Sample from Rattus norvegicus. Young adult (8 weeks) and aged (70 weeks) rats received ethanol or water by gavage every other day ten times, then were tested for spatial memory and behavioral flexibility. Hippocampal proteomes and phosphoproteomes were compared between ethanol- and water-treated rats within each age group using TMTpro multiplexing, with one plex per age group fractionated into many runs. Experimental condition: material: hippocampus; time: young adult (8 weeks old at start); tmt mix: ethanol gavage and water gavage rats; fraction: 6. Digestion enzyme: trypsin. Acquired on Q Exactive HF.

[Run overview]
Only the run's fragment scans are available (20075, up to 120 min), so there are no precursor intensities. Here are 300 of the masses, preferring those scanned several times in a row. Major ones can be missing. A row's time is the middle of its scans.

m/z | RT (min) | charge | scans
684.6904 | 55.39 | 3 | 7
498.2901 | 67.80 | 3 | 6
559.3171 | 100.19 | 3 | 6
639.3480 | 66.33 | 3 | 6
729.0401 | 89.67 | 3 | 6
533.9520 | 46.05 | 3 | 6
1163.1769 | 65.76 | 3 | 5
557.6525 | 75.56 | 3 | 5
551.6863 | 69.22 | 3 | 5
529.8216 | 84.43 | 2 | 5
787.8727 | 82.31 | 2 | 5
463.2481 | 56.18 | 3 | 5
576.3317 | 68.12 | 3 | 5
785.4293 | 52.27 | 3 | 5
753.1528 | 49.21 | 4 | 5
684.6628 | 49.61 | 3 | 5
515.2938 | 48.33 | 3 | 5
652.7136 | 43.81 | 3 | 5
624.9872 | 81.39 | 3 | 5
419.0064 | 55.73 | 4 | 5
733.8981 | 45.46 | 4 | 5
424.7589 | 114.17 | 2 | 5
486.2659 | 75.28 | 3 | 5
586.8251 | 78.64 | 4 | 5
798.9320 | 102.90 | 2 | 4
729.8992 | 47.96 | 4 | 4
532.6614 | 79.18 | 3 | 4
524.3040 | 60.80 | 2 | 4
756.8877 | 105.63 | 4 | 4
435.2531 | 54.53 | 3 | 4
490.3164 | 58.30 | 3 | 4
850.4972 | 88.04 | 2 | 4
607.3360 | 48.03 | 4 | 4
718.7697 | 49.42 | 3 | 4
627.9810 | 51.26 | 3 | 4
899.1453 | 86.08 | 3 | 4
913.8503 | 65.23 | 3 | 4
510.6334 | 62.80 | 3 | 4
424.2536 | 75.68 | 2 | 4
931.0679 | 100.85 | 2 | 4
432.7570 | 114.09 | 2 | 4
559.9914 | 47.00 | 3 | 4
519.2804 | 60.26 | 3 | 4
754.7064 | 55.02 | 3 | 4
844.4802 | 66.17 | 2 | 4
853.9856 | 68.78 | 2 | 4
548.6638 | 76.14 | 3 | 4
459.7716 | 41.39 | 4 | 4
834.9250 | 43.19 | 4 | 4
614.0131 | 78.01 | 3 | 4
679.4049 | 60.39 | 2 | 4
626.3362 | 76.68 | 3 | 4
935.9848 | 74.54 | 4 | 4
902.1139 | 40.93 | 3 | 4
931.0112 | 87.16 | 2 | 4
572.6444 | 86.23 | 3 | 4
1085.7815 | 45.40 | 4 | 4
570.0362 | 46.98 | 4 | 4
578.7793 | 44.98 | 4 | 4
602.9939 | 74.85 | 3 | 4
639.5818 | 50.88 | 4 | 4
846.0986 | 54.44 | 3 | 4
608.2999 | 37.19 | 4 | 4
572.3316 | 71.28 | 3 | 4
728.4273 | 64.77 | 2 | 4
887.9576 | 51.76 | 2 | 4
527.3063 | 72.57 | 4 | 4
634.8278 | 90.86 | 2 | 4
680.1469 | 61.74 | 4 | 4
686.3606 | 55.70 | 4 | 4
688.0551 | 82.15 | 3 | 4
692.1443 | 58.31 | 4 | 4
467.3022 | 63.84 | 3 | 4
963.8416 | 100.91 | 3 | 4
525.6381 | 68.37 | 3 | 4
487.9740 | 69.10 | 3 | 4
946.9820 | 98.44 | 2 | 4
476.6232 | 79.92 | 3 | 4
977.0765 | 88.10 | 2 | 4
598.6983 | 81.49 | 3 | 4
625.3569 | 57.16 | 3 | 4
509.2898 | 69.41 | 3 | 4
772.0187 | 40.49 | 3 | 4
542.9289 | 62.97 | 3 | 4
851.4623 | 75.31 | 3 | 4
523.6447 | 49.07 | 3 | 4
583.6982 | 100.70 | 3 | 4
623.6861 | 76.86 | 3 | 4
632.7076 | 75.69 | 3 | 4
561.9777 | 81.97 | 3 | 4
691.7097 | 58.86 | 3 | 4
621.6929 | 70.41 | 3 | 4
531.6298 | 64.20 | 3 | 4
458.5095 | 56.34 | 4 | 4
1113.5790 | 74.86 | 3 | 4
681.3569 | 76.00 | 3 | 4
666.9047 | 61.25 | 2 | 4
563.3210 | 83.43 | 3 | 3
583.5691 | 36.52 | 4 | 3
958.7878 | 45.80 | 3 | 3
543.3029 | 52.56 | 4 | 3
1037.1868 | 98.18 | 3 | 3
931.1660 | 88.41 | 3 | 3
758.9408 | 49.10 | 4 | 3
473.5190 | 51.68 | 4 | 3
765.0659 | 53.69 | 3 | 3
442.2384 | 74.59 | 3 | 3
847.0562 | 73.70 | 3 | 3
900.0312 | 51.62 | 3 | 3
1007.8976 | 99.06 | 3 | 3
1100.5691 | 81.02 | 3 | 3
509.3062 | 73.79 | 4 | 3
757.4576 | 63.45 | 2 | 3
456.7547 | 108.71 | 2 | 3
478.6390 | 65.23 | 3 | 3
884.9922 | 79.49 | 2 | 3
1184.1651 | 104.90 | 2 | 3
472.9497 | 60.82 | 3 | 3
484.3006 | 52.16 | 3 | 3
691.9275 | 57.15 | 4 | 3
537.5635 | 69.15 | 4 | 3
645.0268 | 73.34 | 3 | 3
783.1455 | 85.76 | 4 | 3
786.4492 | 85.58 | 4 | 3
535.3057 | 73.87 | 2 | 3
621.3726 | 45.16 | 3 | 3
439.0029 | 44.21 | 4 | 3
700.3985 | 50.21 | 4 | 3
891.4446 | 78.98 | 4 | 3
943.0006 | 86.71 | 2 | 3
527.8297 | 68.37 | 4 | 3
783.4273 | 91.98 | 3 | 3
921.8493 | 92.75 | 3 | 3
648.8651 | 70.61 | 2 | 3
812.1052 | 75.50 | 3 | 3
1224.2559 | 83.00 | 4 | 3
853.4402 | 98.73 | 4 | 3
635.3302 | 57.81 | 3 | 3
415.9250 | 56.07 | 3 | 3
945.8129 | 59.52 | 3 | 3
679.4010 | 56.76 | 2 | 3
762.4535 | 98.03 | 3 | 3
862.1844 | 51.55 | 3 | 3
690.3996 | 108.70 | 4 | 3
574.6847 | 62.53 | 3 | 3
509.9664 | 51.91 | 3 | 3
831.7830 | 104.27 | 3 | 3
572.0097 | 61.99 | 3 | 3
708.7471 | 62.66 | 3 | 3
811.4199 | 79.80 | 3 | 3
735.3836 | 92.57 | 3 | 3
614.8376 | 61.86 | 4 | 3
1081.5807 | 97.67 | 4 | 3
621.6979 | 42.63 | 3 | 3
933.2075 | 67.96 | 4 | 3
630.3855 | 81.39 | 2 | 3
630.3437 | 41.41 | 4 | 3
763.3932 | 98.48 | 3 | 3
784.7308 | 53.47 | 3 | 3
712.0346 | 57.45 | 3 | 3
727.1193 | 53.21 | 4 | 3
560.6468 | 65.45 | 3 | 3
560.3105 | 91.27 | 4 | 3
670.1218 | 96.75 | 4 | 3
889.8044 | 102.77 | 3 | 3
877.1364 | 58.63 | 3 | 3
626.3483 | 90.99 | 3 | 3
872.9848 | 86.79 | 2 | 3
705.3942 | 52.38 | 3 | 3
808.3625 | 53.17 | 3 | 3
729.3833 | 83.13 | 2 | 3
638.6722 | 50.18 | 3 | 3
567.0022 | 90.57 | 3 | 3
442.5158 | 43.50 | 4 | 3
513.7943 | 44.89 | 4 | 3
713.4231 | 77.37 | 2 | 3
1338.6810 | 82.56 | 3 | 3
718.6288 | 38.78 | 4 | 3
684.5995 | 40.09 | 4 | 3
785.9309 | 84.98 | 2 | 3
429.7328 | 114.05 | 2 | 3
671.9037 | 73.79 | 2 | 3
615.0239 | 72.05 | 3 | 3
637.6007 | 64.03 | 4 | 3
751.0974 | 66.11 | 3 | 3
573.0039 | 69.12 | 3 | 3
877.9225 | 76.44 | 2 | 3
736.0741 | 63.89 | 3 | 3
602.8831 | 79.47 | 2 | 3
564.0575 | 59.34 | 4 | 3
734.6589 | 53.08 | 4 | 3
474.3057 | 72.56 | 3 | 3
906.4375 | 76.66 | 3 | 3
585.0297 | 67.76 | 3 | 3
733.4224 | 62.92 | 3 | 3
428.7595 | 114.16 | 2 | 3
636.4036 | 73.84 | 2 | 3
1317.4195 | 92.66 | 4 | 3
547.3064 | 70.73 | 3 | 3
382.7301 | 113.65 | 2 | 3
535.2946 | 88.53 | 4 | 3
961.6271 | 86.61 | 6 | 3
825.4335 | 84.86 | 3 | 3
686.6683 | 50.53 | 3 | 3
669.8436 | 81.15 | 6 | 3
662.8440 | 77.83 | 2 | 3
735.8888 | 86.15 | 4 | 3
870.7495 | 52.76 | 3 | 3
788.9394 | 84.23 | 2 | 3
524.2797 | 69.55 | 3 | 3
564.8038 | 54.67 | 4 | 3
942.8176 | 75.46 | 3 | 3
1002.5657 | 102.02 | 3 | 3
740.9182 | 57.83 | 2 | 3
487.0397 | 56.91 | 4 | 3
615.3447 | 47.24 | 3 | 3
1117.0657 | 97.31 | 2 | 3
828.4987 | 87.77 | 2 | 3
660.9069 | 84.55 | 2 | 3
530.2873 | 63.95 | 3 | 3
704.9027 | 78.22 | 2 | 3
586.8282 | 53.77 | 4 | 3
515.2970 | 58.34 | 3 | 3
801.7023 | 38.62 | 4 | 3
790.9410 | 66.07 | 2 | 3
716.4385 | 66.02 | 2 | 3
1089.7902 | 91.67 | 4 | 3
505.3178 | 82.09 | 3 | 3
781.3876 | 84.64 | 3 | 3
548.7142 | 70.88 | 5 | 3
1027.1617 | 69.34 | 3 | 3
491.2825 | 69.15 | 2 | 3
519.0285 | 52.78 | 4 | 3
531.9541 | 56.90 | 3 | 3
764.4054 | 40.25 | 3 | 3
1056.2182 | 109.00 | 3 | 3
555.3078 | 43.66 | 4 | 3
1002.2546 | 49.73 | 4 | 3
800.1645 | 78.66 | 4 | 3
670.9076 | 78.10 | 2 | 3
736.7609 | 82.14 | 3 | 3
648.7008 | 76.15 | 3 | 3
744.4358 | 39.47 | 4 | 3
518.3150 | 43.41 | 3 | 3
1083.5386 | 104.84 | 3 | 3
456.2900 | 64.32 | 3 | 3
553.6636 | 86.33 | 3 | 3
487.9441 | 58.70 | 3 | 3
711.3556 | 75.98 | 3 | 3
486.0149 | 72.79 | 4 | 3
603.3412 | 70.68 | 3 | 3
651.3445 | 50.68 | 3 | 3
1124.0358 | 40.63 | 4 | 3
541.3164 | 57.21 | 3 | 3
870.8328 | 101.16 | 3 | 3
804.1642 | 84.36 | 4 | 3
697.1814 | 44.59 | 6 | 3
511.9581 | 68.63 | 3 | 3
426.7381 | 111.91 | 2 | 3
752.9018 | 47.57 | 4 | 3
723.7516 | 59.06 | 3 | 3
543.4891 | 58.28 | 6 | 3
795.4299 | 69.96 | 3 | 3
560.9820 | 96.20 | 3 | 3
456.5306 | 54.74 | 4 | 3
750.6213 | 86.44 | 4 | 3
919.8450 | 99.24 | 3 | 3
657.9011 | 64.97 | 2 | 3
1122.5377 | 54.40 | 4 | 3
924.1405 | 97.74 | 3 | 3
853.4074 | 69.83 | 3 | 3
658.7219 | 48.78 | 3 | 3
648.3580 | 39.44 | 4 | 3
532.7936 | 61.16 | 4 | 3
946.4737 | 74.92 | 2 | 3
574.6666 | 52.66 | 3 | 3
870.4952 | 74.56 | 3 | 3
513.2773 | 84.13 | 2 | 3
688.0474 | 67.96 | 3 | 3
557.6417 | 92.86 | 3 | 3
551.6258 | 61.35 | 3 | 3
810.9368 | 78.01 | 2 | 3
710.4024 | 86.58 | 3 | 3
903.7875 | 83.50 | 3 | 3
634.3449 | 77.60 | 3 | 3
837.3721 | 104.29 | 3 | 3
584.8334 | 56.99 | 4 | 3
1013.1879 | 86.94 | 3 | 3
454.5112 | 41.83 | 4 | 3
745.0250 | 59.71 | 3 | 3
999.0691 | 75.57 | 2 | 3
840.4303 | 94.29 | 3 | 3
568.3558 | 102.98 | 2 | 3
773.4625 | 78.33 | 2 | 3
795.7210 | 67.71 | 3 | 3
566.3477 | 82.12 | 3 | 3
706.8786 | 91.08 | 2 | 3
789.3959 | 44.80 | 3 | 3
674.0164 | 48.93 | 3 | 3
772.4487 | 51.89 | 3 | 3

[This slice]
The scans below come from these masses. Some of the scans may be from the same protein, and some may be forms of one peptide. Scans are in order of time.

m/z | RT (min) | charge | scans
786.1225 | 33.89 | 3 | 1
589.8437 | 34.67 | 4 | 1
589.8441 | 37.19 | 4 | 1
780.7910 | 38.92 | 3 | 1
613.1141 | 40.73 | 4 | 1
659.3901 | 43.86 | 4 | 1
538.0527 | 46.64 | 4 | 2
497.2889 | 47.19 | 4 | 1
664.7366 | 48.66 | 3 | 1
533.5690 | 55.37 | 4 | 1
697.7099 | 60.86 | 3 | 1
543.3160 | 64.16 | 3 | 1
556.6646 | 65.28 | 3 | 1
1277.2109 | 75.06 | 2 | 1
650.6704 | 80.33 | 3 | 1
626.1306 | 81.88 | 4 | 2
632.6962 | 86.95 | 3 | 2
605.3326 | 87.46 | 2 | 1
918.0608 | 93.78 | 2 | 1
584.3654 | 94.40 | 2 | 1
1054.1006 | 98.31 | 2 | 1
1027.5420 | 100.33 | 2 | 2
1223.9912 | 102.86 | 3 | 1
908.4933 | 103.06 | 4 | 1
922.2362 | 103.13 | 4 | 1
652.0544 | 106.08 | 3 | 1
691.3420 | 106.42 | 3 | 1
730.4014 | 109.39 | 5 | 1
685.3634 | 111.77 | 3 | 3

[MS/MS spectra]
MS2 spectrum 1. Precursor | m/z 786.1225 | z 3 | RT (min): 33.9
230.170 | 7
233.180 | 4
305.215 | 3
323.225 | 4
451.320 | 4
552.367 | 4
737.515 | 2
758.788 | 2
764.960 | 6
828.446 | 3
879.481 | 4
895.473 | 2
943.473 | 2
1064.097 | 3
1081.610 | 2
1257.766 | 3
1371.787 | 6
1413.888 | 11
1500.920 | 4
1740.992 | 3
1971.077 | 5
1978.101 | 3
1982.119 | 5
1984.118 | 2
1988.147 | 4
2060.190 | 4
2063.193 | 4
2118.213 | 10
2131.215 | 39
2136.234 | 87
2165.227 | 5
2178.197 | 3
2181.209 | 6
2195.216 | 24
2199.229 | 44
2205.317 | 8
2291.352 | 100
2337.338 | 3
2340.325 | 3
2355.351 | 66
Peak annotations: 451.320 = y1, 552.367 = y2, 828.446 = y4, 943.473 = y5, 737.515 = b1, 1413.888 = b4, 764.960 = b5^2, 1740.992 = b7-CH4SO, 305.215 = cleaved tag
Ranking:
1) [TMTpro]-K[TMTpro]K[TMTpro]EDDM[Oxidation]ETK[TMTpro]	strong

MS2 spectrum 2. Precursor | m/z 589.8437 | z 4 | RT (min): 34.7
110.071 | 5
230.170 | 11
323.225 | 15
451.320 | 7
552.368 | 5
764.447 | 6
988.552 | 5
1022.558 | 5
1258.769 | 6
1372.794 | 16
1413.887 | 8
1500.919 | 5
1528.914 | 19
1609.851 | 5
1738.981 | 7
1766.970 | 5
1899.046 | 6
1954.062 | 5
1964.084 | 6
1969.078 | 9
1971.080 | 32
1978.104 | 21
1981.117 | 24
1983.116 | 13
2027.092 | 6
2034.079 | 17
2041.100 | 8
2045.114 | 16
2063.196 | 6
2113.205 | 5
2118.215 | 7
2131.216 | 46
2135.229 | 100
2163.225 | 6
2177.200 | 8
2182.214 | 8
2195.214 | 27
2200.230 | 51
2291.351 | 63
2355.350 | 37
Same neutral mass as scan 1, at another charge. Shared peaks include that scan's b4, y1 and y2.
Peak annotations: 451.320 = y1, 552.368 = y2, 1413.887 = b4, 1528.914 = b5, 764.447 = y4-CH4SO, 1500.919 = a5
Ranking:
1) [TMTpro]-K[TMTpro]K[TMTpro]EDDM[Oxidation]ETK[TMTpro]	strong

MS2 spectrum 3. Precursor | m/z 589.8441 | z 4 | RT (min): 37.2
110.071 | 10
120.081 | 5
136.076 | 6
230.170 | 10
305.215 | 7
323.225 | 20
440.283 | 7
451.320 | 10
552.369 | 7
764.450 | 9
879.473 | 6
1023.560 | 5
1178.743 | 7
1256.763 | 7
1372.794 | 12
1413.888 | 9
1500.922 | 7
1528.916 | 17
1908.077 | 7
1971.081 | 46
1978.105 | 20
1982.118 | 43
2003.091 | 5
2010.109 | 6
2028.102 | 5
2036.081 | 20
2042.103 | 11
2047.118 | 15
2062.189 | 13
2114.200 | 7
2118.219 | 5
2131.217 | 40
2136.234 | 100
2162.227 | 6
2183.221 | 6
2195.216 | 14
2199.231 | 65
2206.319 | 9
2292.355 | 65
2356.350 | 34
Same precursor as scan 2, but 3 min later. The peaks in common include that scan's b4, b5, y1 and y2.
Peak annotations: 451.320 = y1, 552.369 = y2, 1413.888 = b4, 1528.916 = b5, 764.450 = y4-CH4SO, 879.473 = y5-CH4SO, 1500.922 = a5, 2356.350 = prec, 305.215 = cleaved tag
Ranking:
1) [TMTpro]-K[TMTpro]K[TMTpro]EDDM[Oxidation]ETK[TMTpro]	strong

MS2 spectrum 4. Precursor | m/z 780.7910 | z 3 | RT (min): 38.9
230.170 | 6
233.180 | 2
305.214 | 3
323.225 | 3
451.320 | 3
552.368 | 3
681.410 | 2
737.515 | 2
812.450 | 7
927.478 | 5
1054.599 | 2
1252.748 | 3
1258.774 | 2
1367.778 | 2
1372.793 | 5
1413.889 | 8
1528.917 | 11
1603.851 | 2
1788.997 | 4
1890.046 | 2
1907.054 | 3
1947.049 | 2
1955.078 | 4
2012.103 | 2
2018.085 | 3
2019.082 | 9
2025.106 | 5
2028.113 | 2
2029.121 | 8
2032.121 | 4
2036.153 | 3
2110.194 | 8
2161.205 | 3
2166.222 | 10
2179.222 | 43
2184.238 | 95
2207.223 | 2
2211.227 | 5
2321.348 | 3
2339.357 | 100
Against scan 1, the neutral mass is about 15.99 Da lighter. Recurring here: scan 1's b1, b4, y1 and y2. Shifted by that mass: that scan's y4 to 812.450, y5 to 927.478.
Peak annotations: 451.320 = y1, 552.368 = y2, 681.410 = y3, 812.450 = y4, 927.478 = y5, 1603.851 = y8, 737.515 = b1, 1413.889 = b4, 1528.917 = b5, 1788.997 = b7, 1890.046 = b8, 305.214 = cleaved tag
Ranking:
1) [TMTpro]-K[TMTpro]K[TMTpro]EDDMETK[TMTpro]	strong

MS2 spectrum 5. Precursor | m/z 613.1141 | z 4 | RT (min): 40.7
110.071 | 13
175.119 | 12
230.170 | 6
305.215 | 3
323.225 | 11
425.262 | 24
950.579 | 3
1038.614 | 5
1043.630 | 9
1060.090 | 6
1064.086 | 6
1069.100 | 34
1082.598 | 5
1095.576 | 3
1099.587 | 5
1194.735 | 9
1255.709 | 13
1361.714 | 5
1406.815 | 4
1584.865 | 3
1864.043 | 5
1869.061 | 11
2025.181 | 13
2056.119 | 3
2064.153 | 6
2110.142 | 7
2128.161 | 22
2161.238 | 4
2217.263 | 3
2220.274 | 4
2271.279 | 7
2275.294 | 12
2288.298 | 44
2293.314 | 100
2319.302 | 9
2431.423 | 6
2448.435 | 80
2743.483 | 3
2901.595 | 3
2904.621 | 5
Peak annotations: 175.119 = y1, 425.262 = y3, 1043.630 = y6, 1255.709 = y8, 1584.865 = y11, 1194.735 = b5, 1406.815 = b7, 2025.181 = b10, 110.071 = immonium H, 305.215 = cleaved tag
Ranking:
1) [TMTpro]-K[TMTpro]QSLEPDK[TMTpro]ADHIR	strong

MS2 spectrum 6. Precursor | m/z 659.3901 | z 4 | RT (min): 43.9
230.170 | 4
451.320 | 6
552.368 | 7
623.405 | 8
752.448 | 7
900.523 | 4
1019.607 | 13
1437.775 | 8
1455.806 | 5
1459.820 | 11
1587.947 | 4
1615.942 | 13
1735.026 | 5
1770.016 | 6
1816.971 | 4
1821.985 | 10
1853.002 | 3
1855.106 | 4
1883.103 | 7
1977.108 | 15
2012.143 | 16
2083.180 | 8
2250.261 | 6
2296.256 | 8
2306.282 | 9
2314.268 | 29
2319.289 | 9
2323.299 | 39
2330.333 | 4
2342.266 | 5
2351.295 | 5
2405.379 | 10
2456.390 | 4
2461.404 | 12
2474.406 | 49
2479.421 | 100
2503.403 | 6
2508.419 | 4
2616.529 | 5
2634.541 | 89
Peak annotations: 451.320 = y1, 552.368 = y2, 623.405 = y3, 752.448 = y4, 1019.607 = y7, 1735.026 = y11, 900.523 = b6, 1615.942 = b10, 1770.016 = b12, 1883.103 = b13, 2012.143 = b14, 2083.180 = b15, 1587.947 = a10, 1855.106 = a13, 2634.541 = prec
Ranking:
1) [TMTpro]-SRPAPSPGK[TMTpro]EPGLEATK[TMTpro]	strong

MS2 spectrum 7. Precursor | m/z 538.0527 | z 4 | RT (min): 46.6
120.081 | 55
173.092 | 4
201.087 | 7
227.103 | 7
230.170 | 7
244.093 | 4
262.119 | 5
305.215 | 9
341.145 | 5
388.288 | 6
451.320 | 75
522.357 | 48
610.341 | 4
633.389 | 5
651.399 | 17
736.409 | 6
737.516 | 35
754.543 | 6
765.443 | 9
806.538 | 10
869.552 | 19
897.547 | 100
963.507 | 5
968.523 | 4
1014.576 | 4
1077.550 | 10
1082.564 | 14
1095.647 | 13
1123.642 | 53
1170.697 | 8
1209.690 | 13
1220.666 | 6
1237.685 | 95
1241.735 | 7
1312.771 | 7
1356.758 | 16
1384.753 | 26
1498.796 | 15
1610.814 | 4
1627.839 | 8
Peak annotations: 451.320 = y1, 522.357 = y2, 651.399 = y3, 765.443 = y4, 737.516 = b1, 897.547 = b2, 1123.642 = b4, 1237.685 = b5, 1384.753 = b6, 1498.796 = b7, 1627.839 = b8, 633.389 = y3-H2O, 1220.666 = b5-NH3, 610.341 = b5-H2O^2, 1610.814 = b8-NH3, 869.552 = a2, 1095.647 = a4, 1209.690 = a5, 1356.758 = a6, 173.092 = int EA-CO, 201.087 = int EA, 227.103 = int PE, 244.093 = int EN, 262.119 = int NF, 341.145 = int PEN, 120.081 = immonium F, 305.215 = cleaved tag
Ranking:
1) [TMTpro]-K[TMTpro]C[Carbamidomethyl]PENFNEAK[TMTpro]	very strong

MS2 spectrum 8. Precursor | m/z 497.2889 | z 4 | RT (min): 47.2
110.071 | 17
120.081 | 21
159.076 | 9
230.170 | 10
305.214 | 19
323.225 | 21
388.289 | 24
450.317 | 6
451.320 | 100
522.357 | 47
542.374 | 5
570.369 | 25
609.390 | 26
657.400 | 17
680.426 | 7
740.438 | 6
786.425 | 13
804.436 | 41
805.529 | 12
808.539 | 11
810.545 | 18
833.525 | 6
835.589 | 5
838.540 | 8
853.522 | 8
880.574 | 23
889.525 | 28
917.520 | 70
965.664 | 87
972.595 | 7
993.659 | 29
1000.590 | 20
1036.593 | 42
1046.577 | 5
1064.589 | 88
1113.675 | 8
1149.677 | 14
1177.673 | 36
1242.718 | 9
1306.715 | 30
Peak annotations: 451.320 = y1, 522.357 = y2, 609.390 = y3, 680.426 = y4, 570.369 = b2, 657.400 = b3, 804.436 = b4, 917.520 = b5, 1064.589 = b6, 1177.673 = b7, 1306.715 = b8, 740.438 = b4-CH4SO, 786.425 = b4-H2O, 853.522 = b5-CH4SO, 1000.590 = b6-CH4SO, 1046.577 = b6-H2O, 1113.675 = b7-CH4SO, 1242.718 = b8-CH4SO, 542.374 = a2, 889.525 = a5, 1036.593 = a6, 1149.677 = a7, 159.076 = int AS, 110.071 = immonium H, 120.081 = immonium F, 305.214 = cleaved tag
Ranking:
1) K[TMTpro]HSM[Oxidation]LFIEASAK[TMTpro]	very strong

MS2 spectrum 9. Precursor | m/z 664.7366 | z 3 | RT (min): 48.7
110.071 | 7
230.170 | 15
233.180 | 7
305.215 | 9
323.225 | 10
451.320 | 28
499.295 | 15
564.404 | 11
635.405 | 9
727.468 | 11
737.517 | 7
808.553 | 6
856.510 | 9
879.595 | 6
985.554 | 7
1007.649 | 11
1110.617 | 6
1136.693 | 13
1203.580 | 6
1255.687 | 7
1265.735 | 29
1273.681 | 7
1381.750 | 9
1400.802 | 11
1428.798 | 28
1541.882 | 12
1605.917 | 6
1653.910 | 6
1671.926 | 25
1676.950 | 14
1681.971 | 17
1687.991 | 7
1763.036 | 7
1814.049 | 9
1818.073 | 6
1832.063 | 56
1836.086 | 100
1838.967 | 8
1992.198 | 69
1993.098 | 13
Peak annotations: 451.320 = y1, 564.404 = y2, 727.468 = y3, 856.510 = y4, 985.554 = y5, 1255.687 = y8, 737.517 = b1, 808.553 = b2, 879.595 = b3, 1007.649 = b4, 1136.693 = b5, 1265.735 = b6, 1428.798 = b7, 1541.882 = b8, 1400.802 = a7, 1992.198 = prec, 305.215 = cleaved tag
Ranking:
1) [TMTpro]-K[TMTpro]AAQEEYIK[TMTpro]	very strong

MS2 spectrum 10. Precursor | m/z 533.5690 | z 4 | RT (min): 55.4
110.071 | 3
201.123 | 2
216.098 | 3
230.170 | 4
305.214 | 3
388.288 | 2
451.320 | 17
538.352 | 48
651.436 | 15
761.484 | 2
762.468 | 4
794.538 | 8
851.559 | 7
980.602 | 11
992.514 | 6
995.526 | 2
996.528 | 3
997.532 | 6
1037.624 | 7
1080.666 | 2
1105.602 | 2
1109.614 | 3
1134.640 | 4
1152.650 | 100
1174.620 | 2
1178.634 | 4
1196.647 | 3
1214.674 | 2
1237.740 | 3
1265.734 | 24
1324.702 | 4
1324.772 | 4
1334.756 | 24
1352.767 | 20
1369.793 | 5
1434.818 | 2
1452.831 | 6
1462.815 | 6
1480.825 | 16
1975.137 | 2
Peak annotations: 451.320 = y1, 538.352 = y2, 651.436 = y3, 794.538 = b2, 851.559 = b3, 980.602 = b4, 1037.624 = b5, 1152.650 = b6, 1265.734 = b7, 1352.767 = b8, 1480.825 = b9, 761.484 = y4-H2O, 762.468 = y4-NH3, 1134.640 = b6-H2O, 1334.756 = b8-H2O, 1462.815 = b9-H2O, 1237.740 = a7, 1324.772 = a8, 1452.831 = a9, 201.123 = int LS, 216.098 = int SQ, 305.214 = cleaved tag
Ranking:
1) [TMTpro]-GK[TMTpro]GEGDLSQLSK[TMTpro]	very strong

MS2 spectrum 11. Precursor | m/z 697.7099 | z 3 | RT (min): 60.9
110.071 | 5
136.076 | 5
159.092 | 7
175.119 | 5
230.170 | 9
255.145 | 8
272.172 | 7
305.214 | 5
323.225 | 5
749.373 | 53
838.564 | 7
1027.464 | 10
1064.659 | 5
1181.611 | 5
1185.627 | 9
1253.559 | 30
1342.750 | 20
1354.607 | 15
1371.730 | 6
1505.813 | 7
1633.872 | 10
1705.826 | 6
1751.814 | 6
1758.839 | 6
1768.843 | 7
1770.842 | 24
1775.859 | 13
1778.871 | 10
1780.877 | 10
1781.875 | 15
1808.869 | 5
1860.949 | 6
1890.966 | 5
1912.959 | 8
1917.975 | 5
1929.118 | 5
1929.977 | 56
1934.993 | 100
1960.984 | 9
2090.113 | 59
Peak annotations: 175.119 = y1, 272.172 = y2, 749.373 = y5, 1027.464 = y7, 1253.559 = y9, 1354.607 = y10, 838.564 = b2, 1064.659 = b4, 1342.750 = b6, 1505.813 = b7, 1633.872 = b8, 255.145 = y2-NH3, 136.076 = immonium Y, 159.092 = immonium W, 305.214 = cleaved tag
Ranking:
1) [TMTpro]-K[TMTpro]TPEYDYQWPR	very strong

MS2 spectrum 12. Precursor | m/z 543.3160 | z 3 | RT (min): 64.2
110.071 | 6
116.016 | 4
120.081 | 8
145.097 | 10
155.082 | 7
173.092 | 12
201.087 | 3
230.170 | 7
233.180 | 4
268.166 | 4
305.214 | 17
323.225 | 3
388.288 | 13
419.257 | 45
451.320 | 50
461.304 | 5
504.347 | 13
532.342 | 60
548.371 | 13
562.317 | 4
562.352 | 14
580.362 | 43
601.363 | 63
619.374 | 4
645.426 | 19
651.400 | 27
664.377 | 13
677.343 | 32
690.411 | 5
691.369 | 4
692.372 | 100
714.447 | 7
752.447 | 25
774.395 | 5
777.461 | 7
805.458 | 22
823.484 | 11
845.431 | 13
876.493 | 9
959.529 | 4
Peak annotations: 451.320 = y1, 580.362 = y2, 651.400 = y3, 752.447 = y4, 823.484 = y5, 419.257 = b1, 532.342 = b2, 692.372 = b3, 805.458 = b4, 876.493 = b5, 562.352 = y2-H2O, 959.529 = b6-H2O, 504.347 = a2, 664.377 = a3, 777.461 = a4, 145.097 = int AT-CO, 155.082 = int AT-H2O, 173.092 = int AT, 201.087 = int AE, 305.214 = cleaved tag
Ranking:
1) [TMTpro]-NIC[Carbamidomethyl]IATAEK[TMTpro]	very strong
Probably mixed in: [TMTpro]-AGEDPAVFK[TMTpro]PPK[TMTpro] (4+, m/z 542.83): 548.371 = y2, 562.317 = b3, 645.426 = y3, 677.343 = b4, 774.395 = b5, 845.431 = b6

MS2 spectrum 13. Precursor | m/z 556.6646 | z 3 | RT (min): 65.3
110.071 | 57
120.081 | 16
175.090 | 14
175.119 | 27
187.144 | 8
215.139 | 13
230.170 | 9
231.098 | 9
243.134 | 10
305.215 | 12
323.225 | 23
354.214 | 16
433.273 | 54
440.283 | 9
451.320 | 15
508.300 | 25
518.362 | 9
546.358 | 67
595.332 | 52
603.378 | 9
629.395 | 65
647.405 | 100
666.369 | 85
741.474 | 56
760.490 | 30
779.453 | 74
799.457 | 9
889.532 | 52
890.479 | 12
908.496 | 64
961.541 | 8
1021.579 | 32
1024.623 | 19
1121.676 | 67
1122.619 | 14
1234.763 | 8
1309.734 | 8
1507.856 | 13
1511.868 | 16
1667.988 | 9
Peak annotations: 175.119 = y1, 508.300 = y4, 595.332 = y5, 666.369 = y6, 779.453 = y7, 908.496 = y8, 1021.579 = y9, 1122.619 = y10, 433.273 = b2, 546.358 = b3, 647.405 = b4, 760.490 = b5, 889.532 = b6, 354.214 = y3-NH3, 890.479 = y8-H2O, 629.395 = b4-H2O, 518.362 = a3, 1667.988 = prec, 187.144 = int IT-CO, 215.139 = int IT, 243.134 = int LE, 110.071 = immonium H, 305.215 = cleaved tag
Ranking:
1) [TMTpro]-GAITLELASHPVR	very strong

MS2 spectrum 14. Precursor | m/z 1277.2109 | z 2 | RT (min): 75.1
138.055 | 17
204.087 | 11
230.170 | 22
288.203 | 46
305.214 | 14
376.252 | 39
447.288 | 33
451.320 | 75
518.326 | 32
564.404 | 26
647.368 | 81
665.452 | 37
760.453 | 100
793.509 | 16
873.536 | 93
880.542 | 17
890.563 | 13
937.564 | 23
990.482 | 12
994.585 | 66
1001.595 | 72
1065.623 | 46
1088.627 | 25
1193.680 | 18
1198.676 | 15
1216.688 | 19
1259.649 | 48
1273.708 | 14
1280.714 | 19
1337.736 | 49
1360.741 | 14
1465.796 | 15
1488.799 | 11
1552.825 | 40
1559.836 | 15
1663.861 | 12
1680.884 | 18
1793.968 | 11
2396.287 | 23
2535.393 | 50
Peak annotations: 451.320 = y1, 564.404 = y2, 665.452 = y3, 793.509 = y4, 880.542 = y5, 937.564 = y6, 994.585 = y7, 1065.623 = y8, 1193.680 = y9, 1280.714 = y10, 1337.736 = y11, 1465.796 = y12, 1552.825 = y13, 1680.884 = y14, 1793.968 = y15, 376.252 = b1, 447.288 = b2, 518.326 = b3, 647.368 = b4, 760.453 = b5, 873.536 = b6, 1001.595 = b7, 1088.627 = b8, 1216.688 = b9, 1273.708 = b10, 1360.741 = b11, 1488.799 = b12, 1559.836 = b13, 1663.861 = y14-NH3, 1198.676 = b9-H2O, 305.214 = cleaved tag
Ranking:
1) [TMTpro]-AAAELLQSQGSQAGGSQTLK[TMTpro]	very strong

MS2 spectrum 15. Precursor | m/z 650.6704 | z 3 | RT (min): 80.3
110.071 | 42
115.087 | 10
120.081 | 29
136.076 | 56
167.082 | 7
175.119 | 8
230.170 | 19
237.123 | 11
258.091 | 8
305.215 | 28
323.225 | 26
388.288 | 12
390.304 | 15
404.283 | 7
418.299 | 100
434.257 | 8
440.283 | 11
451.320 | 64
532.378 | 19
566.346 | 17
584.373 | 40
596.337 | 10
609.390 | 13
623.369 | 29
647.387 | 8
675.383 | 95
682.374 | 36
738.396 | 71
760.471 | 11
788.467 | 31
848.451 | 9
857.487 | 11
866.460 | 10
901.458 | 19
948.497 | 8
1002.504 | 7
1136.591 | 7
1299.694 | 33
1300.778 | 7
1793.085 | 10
Peak annotations: 451.320 = y1, 566.346 = y2, 623.369 = y3, 738.396 = y4, 901.458 = y5, 1002.504 = y6, 418.299 = b1, 675.383 = b3, 788.467 = b4, 948.497 = b5, 390.304 = a1, 647.387 = a3, 760.471 = a4, 258.091 = int PC[Carbamidomethyl], 136.076 = immonium Y, 305.215 = cleaved tag
Ranking:
1) [TMTpro]-LPC[Carbamidomethyl]IC[Carbamidomethyl]TYN[Deamidated]GDK[TMTpro]	very strong

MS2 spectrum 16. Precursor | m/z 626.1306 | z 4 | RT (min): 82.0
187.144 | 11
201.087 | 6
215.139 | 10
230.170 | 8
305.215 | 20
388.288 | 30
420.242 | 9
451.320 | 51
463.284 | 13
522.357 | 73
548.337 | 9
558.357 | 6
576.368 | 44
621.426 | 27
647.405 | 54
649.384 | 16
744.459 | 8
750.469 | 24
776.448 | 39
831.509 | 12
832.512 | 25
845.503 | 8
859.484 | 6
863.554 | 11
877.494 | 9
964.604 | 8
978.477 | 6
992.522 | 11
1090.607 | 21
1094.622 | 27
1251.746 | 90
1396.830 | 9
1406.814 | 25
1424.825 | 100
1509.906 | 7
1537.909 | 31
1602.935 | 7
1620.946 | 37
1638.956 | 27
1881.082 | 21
Peak annotations: 451.320 = y1, 522.357 = y2, 621.426 = y3, 750.469 = y4, 863.554 = y5, 964.604 = y6, 463.284 = b2, 576.368 = b3, 647.405 = b4, 776.448 = b5, 877.494 = b6, 992.522 = b7, 1424.825 = b8, 1537.909 = b9, 1638.956 = b10, 1881.082 = b12, 558.357 = b3-H2O, 859.484 = b6-H2O, 1406.814 = b8-H2O, 1620.946 = b10-H2O, 1396.830 = a8, 1509.906 = a9, 187.144 = int IT-CO, 201.087 = int AE, 215.139 = int IT, 548.337 = int DK[TMTpro], 649.384 = int TDK[TMTpro], 305.215 = cleaved tag
Ranking:
1) [TMTpro]-ASLAETDK[TMTpro]ITLEVAK[TMTpro]	very strong

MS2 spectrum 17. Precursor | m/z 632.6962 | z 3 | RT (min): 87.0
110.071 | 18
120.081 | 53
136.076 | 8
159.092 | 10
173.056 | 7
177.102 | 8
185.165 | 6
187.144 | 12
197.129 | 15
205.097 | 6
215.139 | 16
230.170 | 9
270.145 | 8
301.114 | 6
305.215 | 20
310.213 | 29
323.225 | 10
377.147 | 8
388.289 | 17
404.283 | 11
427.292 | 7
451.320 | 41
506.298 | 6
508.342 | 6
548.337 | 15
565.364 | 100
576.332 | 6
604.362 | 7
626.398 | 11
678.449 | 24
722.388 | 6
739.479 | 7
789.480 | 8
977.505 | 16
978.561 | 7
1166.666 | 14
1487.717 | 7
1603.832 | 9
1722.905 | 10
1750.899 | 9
Peak annotations: 451.320 = y1, 565.364 = y2, 678.449 = y3, 978.561 = y6, 215.139 = b2, 427.292 = b4, 548.337 = y2-NH3, 789.480 = y4-NH3, 197.129 = b2-H2O, 310.213 = b3-H2O, 187.144 = a2, 173.056 = int GD, 177.102 = int GF-CO, 205.097 = int GF, 301.114 = int GDQ, 377.147 = int GFGD, 120.081 = immonium F, 305.215 = cleaved tag
Ranking:
1) LTIVSTVGFGDQINK[TMTpro]	strong

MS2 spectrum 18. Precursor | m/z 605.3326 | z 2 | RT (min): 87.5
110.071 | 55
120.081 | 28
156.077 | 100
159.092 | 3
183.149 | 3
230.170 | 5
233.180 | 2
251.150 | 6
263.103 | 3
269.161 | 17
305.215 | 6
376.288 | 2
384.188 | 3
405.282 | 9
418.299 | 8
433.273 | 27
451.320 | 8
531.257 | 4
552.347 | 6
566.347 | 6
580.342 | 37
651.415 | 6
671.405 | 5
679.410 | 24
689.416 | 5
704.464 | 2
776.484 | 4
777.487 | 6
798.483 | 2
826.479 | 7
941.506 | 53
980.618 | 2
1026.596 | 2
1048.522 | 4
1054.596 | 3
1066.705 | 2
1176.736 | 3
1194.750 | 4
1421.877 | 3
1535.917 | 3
Peak annotations: 156.077 = y1, 269.161 = y2, 384.188 = y3, 531.257 = y4, 433.273 = b1, 580.342 = b2, 679.410 = b3, 826.479 = b4, 941.506 = b5, 1054.596 = b6, 251.150 = y2-H2O, 405.282 = a1, 552.347 = a2, 651.415 = a3, 798.483 = a4, 1026.596 = a6, 263.103 = int FD, 110.071 = immonium H, 120.081 = immonium F, 305.215 = cleaved tag
Ranking:
1) [TMTpro]-QFVFDIH	strong
2) [TMTpro]-QFVFDLH	very weak
The I/L forms fit the peaks equally well.

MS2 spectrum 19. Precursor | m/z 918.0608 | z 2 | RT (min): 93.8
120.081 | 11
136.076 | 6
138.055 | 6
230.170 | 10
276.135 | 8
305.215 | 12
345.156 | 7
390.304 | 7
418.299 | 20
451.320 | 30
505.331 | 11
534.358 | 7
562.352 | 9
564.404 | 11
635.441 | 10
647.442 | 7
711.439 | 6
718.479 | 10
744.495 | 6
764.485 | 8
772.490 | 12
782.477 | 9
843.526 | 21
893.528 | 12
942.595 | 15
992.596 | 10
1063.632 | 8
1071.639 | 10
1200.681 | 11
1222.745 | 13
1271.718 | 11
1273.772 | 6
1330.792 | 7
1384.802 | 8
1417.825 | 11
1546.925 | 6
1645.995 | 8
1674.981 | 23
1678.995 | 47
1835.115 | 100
Peak annotations: 451.320 = y1, 564.404 = y2, 635.441 = y3, 764.485 = y4, 893.528 = y5, 992.596 = y6, 1063.632 = y7, 1273.772 = y9, 1330.792 = y10, 1417.825 = y11, 418.299 = b1, 505.331 = b2, 562.352 = b3, 772.490 = b5, 843.526 = b6, 942.595 = b7, 1071.639 = b8, 1200.681 = b9, 1271.718 = b10, 1384.802 = b11, 390.304 = a1, 534.358 = a3, 744.495 = a5, 1835.115 = prec, 305.215 = cleaved tag
Ranking:
1) [TMTpro]-LSGPLAVEEALK[TMTpro]	very strong

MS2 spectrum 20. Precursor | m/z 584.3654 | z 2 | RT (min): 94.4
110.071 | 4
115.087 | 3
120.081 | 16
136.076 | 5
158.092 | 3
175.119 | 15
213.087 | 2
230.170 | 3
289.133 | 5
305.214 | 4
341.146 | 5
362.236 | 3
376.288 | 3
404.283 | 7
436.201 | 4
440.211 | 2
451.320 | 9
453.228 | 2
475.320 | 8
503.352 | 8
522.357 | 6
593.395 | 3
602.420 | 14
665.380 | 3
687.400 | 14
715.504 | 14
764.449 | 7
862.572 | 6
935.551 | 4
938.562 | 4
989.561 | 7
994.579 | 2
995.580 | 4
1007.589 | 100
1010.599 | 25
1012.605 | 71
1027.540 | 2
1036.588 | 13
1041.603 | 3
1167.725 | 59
Peak annotations: 175.119 = y1, 453.228 = y3, 665.380 = y5, 764.449 = y6, 404.283 = b1, 503.352 = b2, 602.420 = b3, 715.504 = b4, 862.572 = b5, 158.092 = y1-NH3, 289.133 = y2-NH3, 436.201 = y3-NH3, 376.288 = a1, 1167.725 = prec, 120.081 = immonium F, 305.214 = cleaved tag
Ranking:
1) [TMTpro]-VVVLFMR	very strong

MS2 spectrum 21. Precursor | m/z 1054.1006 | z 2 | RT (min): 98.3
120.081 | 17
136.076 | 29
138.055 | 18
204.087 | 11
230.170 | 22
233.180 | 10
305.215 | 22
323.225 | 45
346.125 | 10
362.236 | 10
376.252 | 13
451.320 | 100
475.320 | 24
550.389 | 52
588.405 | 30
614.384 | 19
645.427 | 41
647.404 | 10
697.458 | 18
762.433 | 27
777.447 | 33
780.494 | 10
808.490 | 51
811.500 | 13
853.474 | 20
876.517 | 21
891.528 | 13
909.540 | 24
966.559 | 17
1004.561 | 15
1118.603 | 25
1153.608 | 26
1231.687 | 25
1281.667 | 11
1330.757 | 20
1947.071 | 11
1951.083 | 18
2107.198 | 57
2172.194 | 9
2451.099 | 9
Peak annotations: 451.320 = y1, 614.384 = y2, 777.447 = y3, 876.517 = y4, 376.252 = b1, 647.404 = b4, 762.433 = b5, 1004.561 = b7, 1118.603 = b8, 1231.687 = b9, 1330.757 = b10, 2107.198 = prec, 136.076 = immonium Y, 305.215 = cleaved tag
Ranking:
1) [TMTpro]-ATGIDLENIVYYK[TMTpro]	very strong

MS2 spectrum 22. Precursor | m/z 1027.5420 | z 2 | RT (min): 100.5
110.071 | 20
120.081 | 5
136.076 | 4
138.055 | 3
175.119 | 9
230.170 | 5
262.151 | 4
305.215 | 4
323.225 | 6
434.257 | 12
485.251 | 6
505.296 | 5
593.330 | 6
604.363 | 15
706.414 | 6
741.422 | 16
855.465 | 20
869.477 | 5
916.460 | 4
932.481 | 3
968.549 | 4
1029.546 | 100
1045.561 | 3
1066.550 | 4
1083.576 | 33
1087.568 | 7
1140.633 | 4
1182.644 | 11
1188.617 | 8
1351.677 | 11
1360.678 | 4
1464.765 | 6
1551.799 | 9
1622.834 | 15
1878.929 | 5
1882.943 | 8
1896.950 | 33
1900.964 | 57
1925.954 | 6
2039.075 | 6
Peak annotations: 175.119 = y1, 485.251 = y3, 434.257 = b1, 505.296 = b2, 1551.799 = b12-H2O, 120.081 = immonium F, 136.076 = immonium Y, 305.215 = cleaved tag
Ranking:
1) [TMTpro]-EASIYTGITLSEYFR	strong

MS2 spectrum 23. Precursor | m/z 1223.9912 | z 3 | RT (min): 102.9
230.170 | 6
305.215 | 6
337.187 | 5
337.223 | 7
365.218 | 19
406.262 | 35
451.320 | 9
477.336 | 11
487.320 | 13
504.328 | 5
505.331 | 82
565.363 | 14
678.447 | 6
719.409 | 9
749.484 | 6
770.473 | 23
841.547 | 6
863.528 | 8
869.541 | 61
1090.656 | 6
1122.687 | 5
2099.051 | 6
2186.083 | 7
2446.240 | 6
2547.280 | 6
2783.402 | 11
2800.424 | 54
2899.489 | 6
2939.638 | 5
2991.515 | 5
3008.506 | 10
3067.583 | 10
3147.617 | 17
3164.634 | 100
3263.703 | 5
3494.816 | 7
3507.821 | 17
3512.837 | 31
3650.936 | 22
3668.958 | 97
Peak annotations: 451.320 = y1, 565.363 = y2, 678.447 = y3, 749.484 = y4, 863.528 = y5, 1090.656 = y7, 406.262 = b1, 505.331 = b2, 770.473 = b5, 869.541 = b6, 1122.687 = b9, 2783.402 = y24-H2O, 3147.617 = y28-H2O, 487.320 = b2-H2O, 477.336 = a2, 841.547 = a6, 365.218 = int VPPA, 305.215 = cleaved tag
Ranking:
1) [TMTpro]-TVPPAVPGVTFLSGGQSEEEASINLNAINK[TMTpro] with a sodium ion in place of a proton (+21.982 Da) (unlocalised)	weak

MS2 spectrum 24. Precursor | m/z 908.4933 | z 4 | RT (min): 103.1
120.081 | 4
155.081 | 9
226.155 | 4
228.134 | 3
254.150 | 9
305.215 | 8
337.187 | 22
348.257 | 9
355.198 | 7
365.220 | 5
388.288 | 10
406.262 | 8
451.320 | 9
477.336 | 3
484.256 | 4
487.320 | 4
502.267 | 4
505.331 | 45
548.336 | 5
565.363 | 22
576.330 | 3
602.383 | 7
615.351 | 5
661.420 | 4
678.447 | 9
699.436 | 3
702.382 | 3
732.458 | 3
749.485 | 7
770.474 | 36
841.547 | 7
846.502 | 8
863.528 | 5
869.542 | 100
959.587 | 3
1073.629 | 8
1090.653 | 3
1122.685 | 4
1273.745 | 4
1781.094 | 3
Peak annotations: none
Ranking: unknown

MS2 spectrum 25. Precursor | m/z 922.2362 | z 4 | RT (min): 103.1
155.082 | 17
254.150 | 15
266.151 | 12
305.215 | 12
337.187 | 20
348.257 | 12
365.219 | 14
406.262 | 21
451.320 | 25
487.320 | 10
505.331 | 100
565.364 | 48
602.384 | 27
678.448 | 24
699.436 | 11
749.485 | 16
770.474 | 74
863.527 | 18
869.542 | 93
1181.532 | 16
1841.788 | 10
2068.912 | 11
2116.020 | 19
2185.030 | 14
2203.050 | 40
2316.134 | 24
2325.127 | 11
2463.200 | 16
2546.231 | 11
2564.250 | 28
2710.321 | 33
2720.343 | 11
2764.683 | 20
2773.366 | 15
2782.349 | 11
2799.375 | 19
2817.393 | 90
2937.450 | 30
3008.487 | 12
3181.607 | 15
Peak annotations: 451.320 = y1, 565.364 = y2, 678.448 = y3, 749.485 = y4, 863.527 = y5, 2116.020 = y17, 2203.050 = y18, 2316.134 = y19, 2463.200 = y20, 2564.250 = y21, 2720.343 = y23, 2817.393 = y24, 3181.607 = y28, 406.262 = b1, 505.331 = b2, 602.384 = b3, 699.436 = b4, 770.474 = b5, 869.542 = b6, 2325.127 = b20, 2710.321 = b24, 2937.450 = b26, 3008.487 = b27, 2185.030 = y18-H2O, 2546.231 = y21-H2O, 2799.375 = y24-H2O, 487.320 = b2-H2O, 155.082 = int PG, 254.150 = int VPG, 266.151 = int PPA, 365.219 = int VPPA, 305.215 = cleaved tag
Ranking:
1) [TMTpro]-TVPPAVPGVTFLSGGQSEEEASINLNAINK[TMTpro], carrying a calcium ion in place of two protons (+37.947 Da) at an undetermined site	strong

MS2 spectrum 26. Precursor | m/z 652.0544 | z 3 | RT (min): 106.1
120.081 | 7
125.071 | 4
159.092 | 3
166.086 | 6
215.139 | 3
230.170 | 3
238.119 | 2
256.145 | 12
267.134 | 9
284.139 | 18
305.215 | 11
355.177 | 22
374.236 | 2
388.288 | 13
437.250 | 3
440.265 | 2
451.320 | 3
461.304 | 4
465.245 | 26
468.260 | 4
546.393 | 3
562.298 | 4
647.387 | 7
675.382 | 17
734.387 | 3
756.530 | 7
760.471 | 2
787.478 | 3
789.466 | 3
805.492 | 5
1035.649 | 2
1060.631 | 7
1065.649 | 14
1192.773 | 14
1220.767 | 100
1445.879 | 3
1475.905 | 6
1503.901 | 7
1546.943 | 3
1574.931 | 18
Peak annotations: 166.086 = y1, 267.134 = y2, 734.387 = y6, 465.245 = b1, 562.298 = b2, 675.382 = b3, 1220.767 = b5, 1503.901 = b7, 1574.931 = b8, 437.250 = a1, 647.387 = a3, 1192.773 = a5, 1475.905 = a7, 1546.943 = a8, 215.139 = int LT, 256.145 = int PW-CO, 284.139 = int PW, 355.177 = int PWA, 468.260 = int PWAL, 546.393 = int LK[TMTpro], 756.530 = int PLLK[TMTpro], 787.478 = int K[TMTpro]PWA, 120.081 = immonium F, 159.092 = immonium W, 305.215 = cleaved tag
Ranking:
1) [TMTpro]-C[Carbamidomethyl]PLLK[TMTpro]PWALTF	very strong

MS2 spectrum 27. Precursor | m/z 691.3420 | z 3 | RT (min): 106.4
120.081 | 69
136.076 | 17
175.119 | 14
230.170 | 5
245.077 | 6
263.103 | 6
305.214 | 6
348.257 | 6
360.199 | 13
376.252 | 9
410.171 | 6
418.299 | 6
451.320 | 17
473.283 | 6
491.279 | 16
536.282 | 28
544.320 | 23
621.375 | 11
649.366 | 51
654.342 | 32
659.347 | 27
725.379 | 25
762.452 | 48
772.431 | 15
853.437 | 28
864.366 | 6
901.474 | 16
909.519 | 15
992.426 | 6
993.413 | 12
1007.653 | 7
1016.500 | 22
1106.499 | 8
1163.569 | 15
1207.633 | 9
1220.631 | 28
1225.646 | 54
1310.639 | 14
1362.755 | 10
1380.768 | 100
Peak annotations: 175.119 = y1, 864.366 = y7, 993.413 = y8, 1106.499 = y9, 376.252 = b1, 491.279 = b2, 654.342 = b3, 725.379 = b4, 853.437 = b5, 348.257 = a1, 120.081 = immonium F, 136.076 = immonium Y, 305.214 = cleaved tag
Ranking:
1) [TMTpro]-ADYAQLLEDMQN[Ammonia-loss]AFR	weak
2) [TMTpro]-ADYAQLLEDMQ[Ammonia-loss]NAFR	very weak
The site of the modification is ambiguous.

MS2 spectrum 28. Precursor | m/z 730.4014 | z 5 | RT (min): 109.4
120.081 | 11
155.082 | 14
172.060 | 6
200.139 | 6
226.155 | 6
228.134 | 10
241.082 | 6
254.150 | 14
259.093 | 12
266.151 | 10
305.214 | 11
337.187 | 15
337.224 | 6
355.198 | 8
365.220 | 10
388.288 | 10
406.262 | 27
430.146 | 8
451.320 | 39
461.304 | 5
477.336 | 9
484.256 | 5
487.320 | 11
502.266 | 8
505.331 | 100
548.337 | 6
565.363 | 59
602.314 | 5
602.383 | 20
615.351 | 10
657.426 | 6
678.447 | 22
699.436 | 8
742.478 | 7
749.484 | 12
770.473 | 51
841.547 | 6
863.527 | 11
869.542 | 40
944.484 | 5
Compared with scan 25, the neutral mass is about 37.95 Da lighter. Shared peaks include that scan's b4, b5, b6, y1, y2, y3, y4 and y5.
Peak annotations: 451.320 = y1, 565.363 = y2, 678.447 = y3, 749.484 = y4, 863.527 = y5, 406.262 = b1, 505.331 = b2, 602.383 = b3, 699.436 = b4, 770.473 = b5, 869.542 = b6, 548.337 = y2-NH3, 487.320 = b2-H2O, 477.336 = a2, 742.478 = a5, 841.547 = a6, 155.082 = int PG, 200.139 = int IN-CO, 228.134 = int IN, 241.082 = int EE-H2O, 254.150 = int VPG, 259.093 = int EE, 266.151 = int PPA, 355.198 = int PGVT, 365.220 = int VPPA, 502.266 = int PGVTF, 615.351 = int PGVTFL, 120.081 = immonium F, 305.214 = cleaved tag
Ranking:
1) [TMTpro]-TVPPAVPGVTFLSGGQSEEEASINLNAINK[TMTpro]	strong

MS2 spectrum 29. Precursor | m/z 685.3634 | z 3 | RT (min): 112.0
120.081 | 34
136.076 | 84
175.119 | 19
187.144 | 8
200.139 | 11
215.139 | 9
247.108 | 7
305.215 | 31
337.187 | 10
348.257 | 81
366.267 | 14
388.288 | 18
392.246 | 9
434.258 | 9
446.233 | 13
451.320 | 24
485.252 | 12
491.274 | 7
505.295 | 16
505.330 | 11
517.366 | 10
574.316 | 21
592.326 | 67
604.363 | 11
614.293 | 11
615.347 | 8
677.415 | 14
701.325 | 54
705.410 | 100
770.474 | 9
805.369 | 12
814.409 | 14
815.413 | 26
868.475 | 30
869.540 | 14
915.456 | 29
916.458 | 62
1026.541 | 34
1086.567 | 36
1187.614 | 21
The same neutral mass as scan 22, at another charge, but 12 min later. Recurring here: that scan's b1, b2, y1 and y3.
Peak annotations: 175.119 = y1, 485.252 = y3, 614.293 = y4, 701.325 = y5, 814.409 = y6, 915.456 = y7, 434.258 = b1, 505.295 = b2, 592.326 = b3, 705.410 = b4, 868.475 = b5, 1026.541 = b7, 574.316 = b3-H2O, 677.415 = a4, 187.144 = int IT-CO, 215.139 = int IT, 120.081 = immonium F, 136.076 = immonium Y, 305.215 = cleaved tag
Ranking:
1) [TMTpro]-EASIYTGITLSEYFR	very strong

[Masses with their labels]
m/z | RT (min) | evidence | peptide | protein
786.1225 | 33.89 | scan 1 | [TMTpro]-K[TMTpro]K[TMTpro]EDDM[Oxidation]ETK[TMTpro] | Ppme1
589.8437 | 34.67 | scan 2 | [TMTpro]-K[TMTpro]K[TMTpro]EDDM[Oxidation]ETK[TMTpro] | Ppme1
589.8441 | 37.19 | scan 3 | [TMTpro]-K[TMTpro]K[TMTpro]EDDM[Oxidation]ETK[TMTpro] | Ppme1
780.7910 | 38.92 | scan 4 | [TMTpro]-K[TMTpro]K[TMTpro]EDDMETK[TMTpro] | Ppme1
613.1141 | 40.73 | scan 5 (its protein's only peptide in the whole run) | [TMTpro]-K[TMTpro]QSLEPDK[TMTpro]ADHIR | Map9 (rests on one peptide)
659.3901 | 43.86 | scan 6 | [TMTpro]-SRPAPSPGK[TMTpro]EPGLEATK[TMTpro] | Mical3
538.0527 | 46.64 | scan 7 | [TMTpro]-K[TMTpro]C[Carbamidomethyl]PENFNEAK[TMTpro] | Grm3 (or a close relative)
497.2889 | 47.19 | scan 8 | K[TMTpro]HSM[Oxidation]LFIEASAK[TMTpro] | Rab18
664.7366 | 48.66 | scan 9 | [TMTpro]-K[TMTpro]AAQEEYIK[TMTpro] | Aldoa
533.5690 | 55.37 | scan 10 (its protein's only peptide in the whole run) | [TMTpro]-GK[TMTpro]GEGDLSQLSK[TMTpro] | Cwc15 (rests on one peptide)
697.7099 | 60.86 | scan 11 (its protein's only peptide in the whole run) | [TMTpro]-K[TMTpro]TPEYDYQWPR | Phka2 (rests on one peptide)
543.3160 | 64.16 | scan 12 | [TMTpro]-NIC[Carbamidomethyl]IATAEK[TMTpro] | Grm3
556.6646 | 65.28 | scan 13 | [TMTpro]-GAITLELASHPVR | Grm3
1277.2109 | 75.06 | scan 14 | [TMTpro]-AAAELLQSQGSQAGGSQTLK[TMTpro] | Septin6
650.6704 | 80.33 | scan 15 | [TMTpro]-LPC[Carbamidomethyl]IC[Carbamidomethyl]TYN[Deamidated]GDK[TMTpro] | Strn3
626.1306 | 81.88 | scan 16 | [TMTpro]-ASLAETDK[TMTpro]ITLEVAK[TMTpro] | Atp6v1a
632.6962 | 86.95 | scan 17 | LTIVSTVGFGDQINK[TMTpro] | Septin6
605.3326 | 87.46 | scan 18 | [TMTpro]-QFVFDIH | Plxna1
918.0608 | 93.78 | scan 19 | [TMTpro]-LSGPLAVEEALK[TMTpro] | Mical3
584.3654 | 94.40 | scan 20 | [TMTpro]-VVVLFMR | Grm3
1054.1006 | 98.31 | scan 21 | [TMTpro]-ATGIDLENIVYYK[TMTpro] | Mical3
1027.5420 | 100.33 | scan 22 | [TMTpro]-EASIYTGITLSEYFR | Atp6v1a
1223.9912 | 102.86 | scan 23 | [TMTpro]-TVPPAVPGVTFLSGGQSEEEASINLNAINK[TMTpro] plus a sodium ion in place of a proton (+21.982 Da), site not determined (only a guess) | Aldoa, if the peptide is right
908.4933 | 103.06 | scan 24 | unknown | -
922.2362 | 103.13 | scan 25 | [TMTpro]-TVPPAVPGVTFLSGGQSEEEASINLNAINK[TMTpro], carrying a calcium ion in place of two protons (+37.947 Da) at an undetermined site | Aldoa
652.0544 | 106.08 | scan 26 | [TMTpro]-C[Carbamidomethyl]PLLK[TMTpro]PWALTF | Aldoa
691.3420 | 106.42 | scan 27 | [TMTpro]-ADYAQLLEDMQN[Ammonia-loss]AFR (only a guess) | Atp6v1a, if the peptide is right
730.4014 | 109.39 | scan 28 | [TMTpro]-TVPPAVPGVTFLSGGQSEEEASINLNAINK[TMTpro] | Aldoa
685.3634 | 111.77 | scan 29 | [TMTpro]-EASIYTGITLSEYFR | Atp6v1a

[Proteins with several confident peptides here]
- Scans 6, 19 and 21: 3 peptides of F-actin monooxygenase (Mical3, A0A8I6A4K7). These scans cover residues 281-293, 1512-1523 and 1832-1848 of its 2200 residues.
- Scans 7, 12, 13 and 20: 4 peptides of Metabotropic glutamate receptor 3 (Grm3, P31422). These scans cover residues 238-246, 271-277, 319-331 and 760-769 of its 879 residues. 1 of the peptides could also come from a close relative.
- Scans 9, 25, 26 and 28: 3 peptides of Fructose-bisphosphate aldolase A (Aldoa, P05065). These scans cover residues 260-300 and 322-330 of its 364 residues. Scan 23 may belong here too.
- Scans 14 and 17: 2 peptides of Septin (Septin6, A0A8I6AA08). These scans cover residues 97-111 and 401-420 of its 448 residues.
- Scans 16, 22 and 29: 2 peptides of V-type proton ATPase catalytic subunit A (Atp6v1a, A0A1W2Q641). These scans cover residues 370-384 and 545-559 of its 663 residues. Scan 27 may belong here too.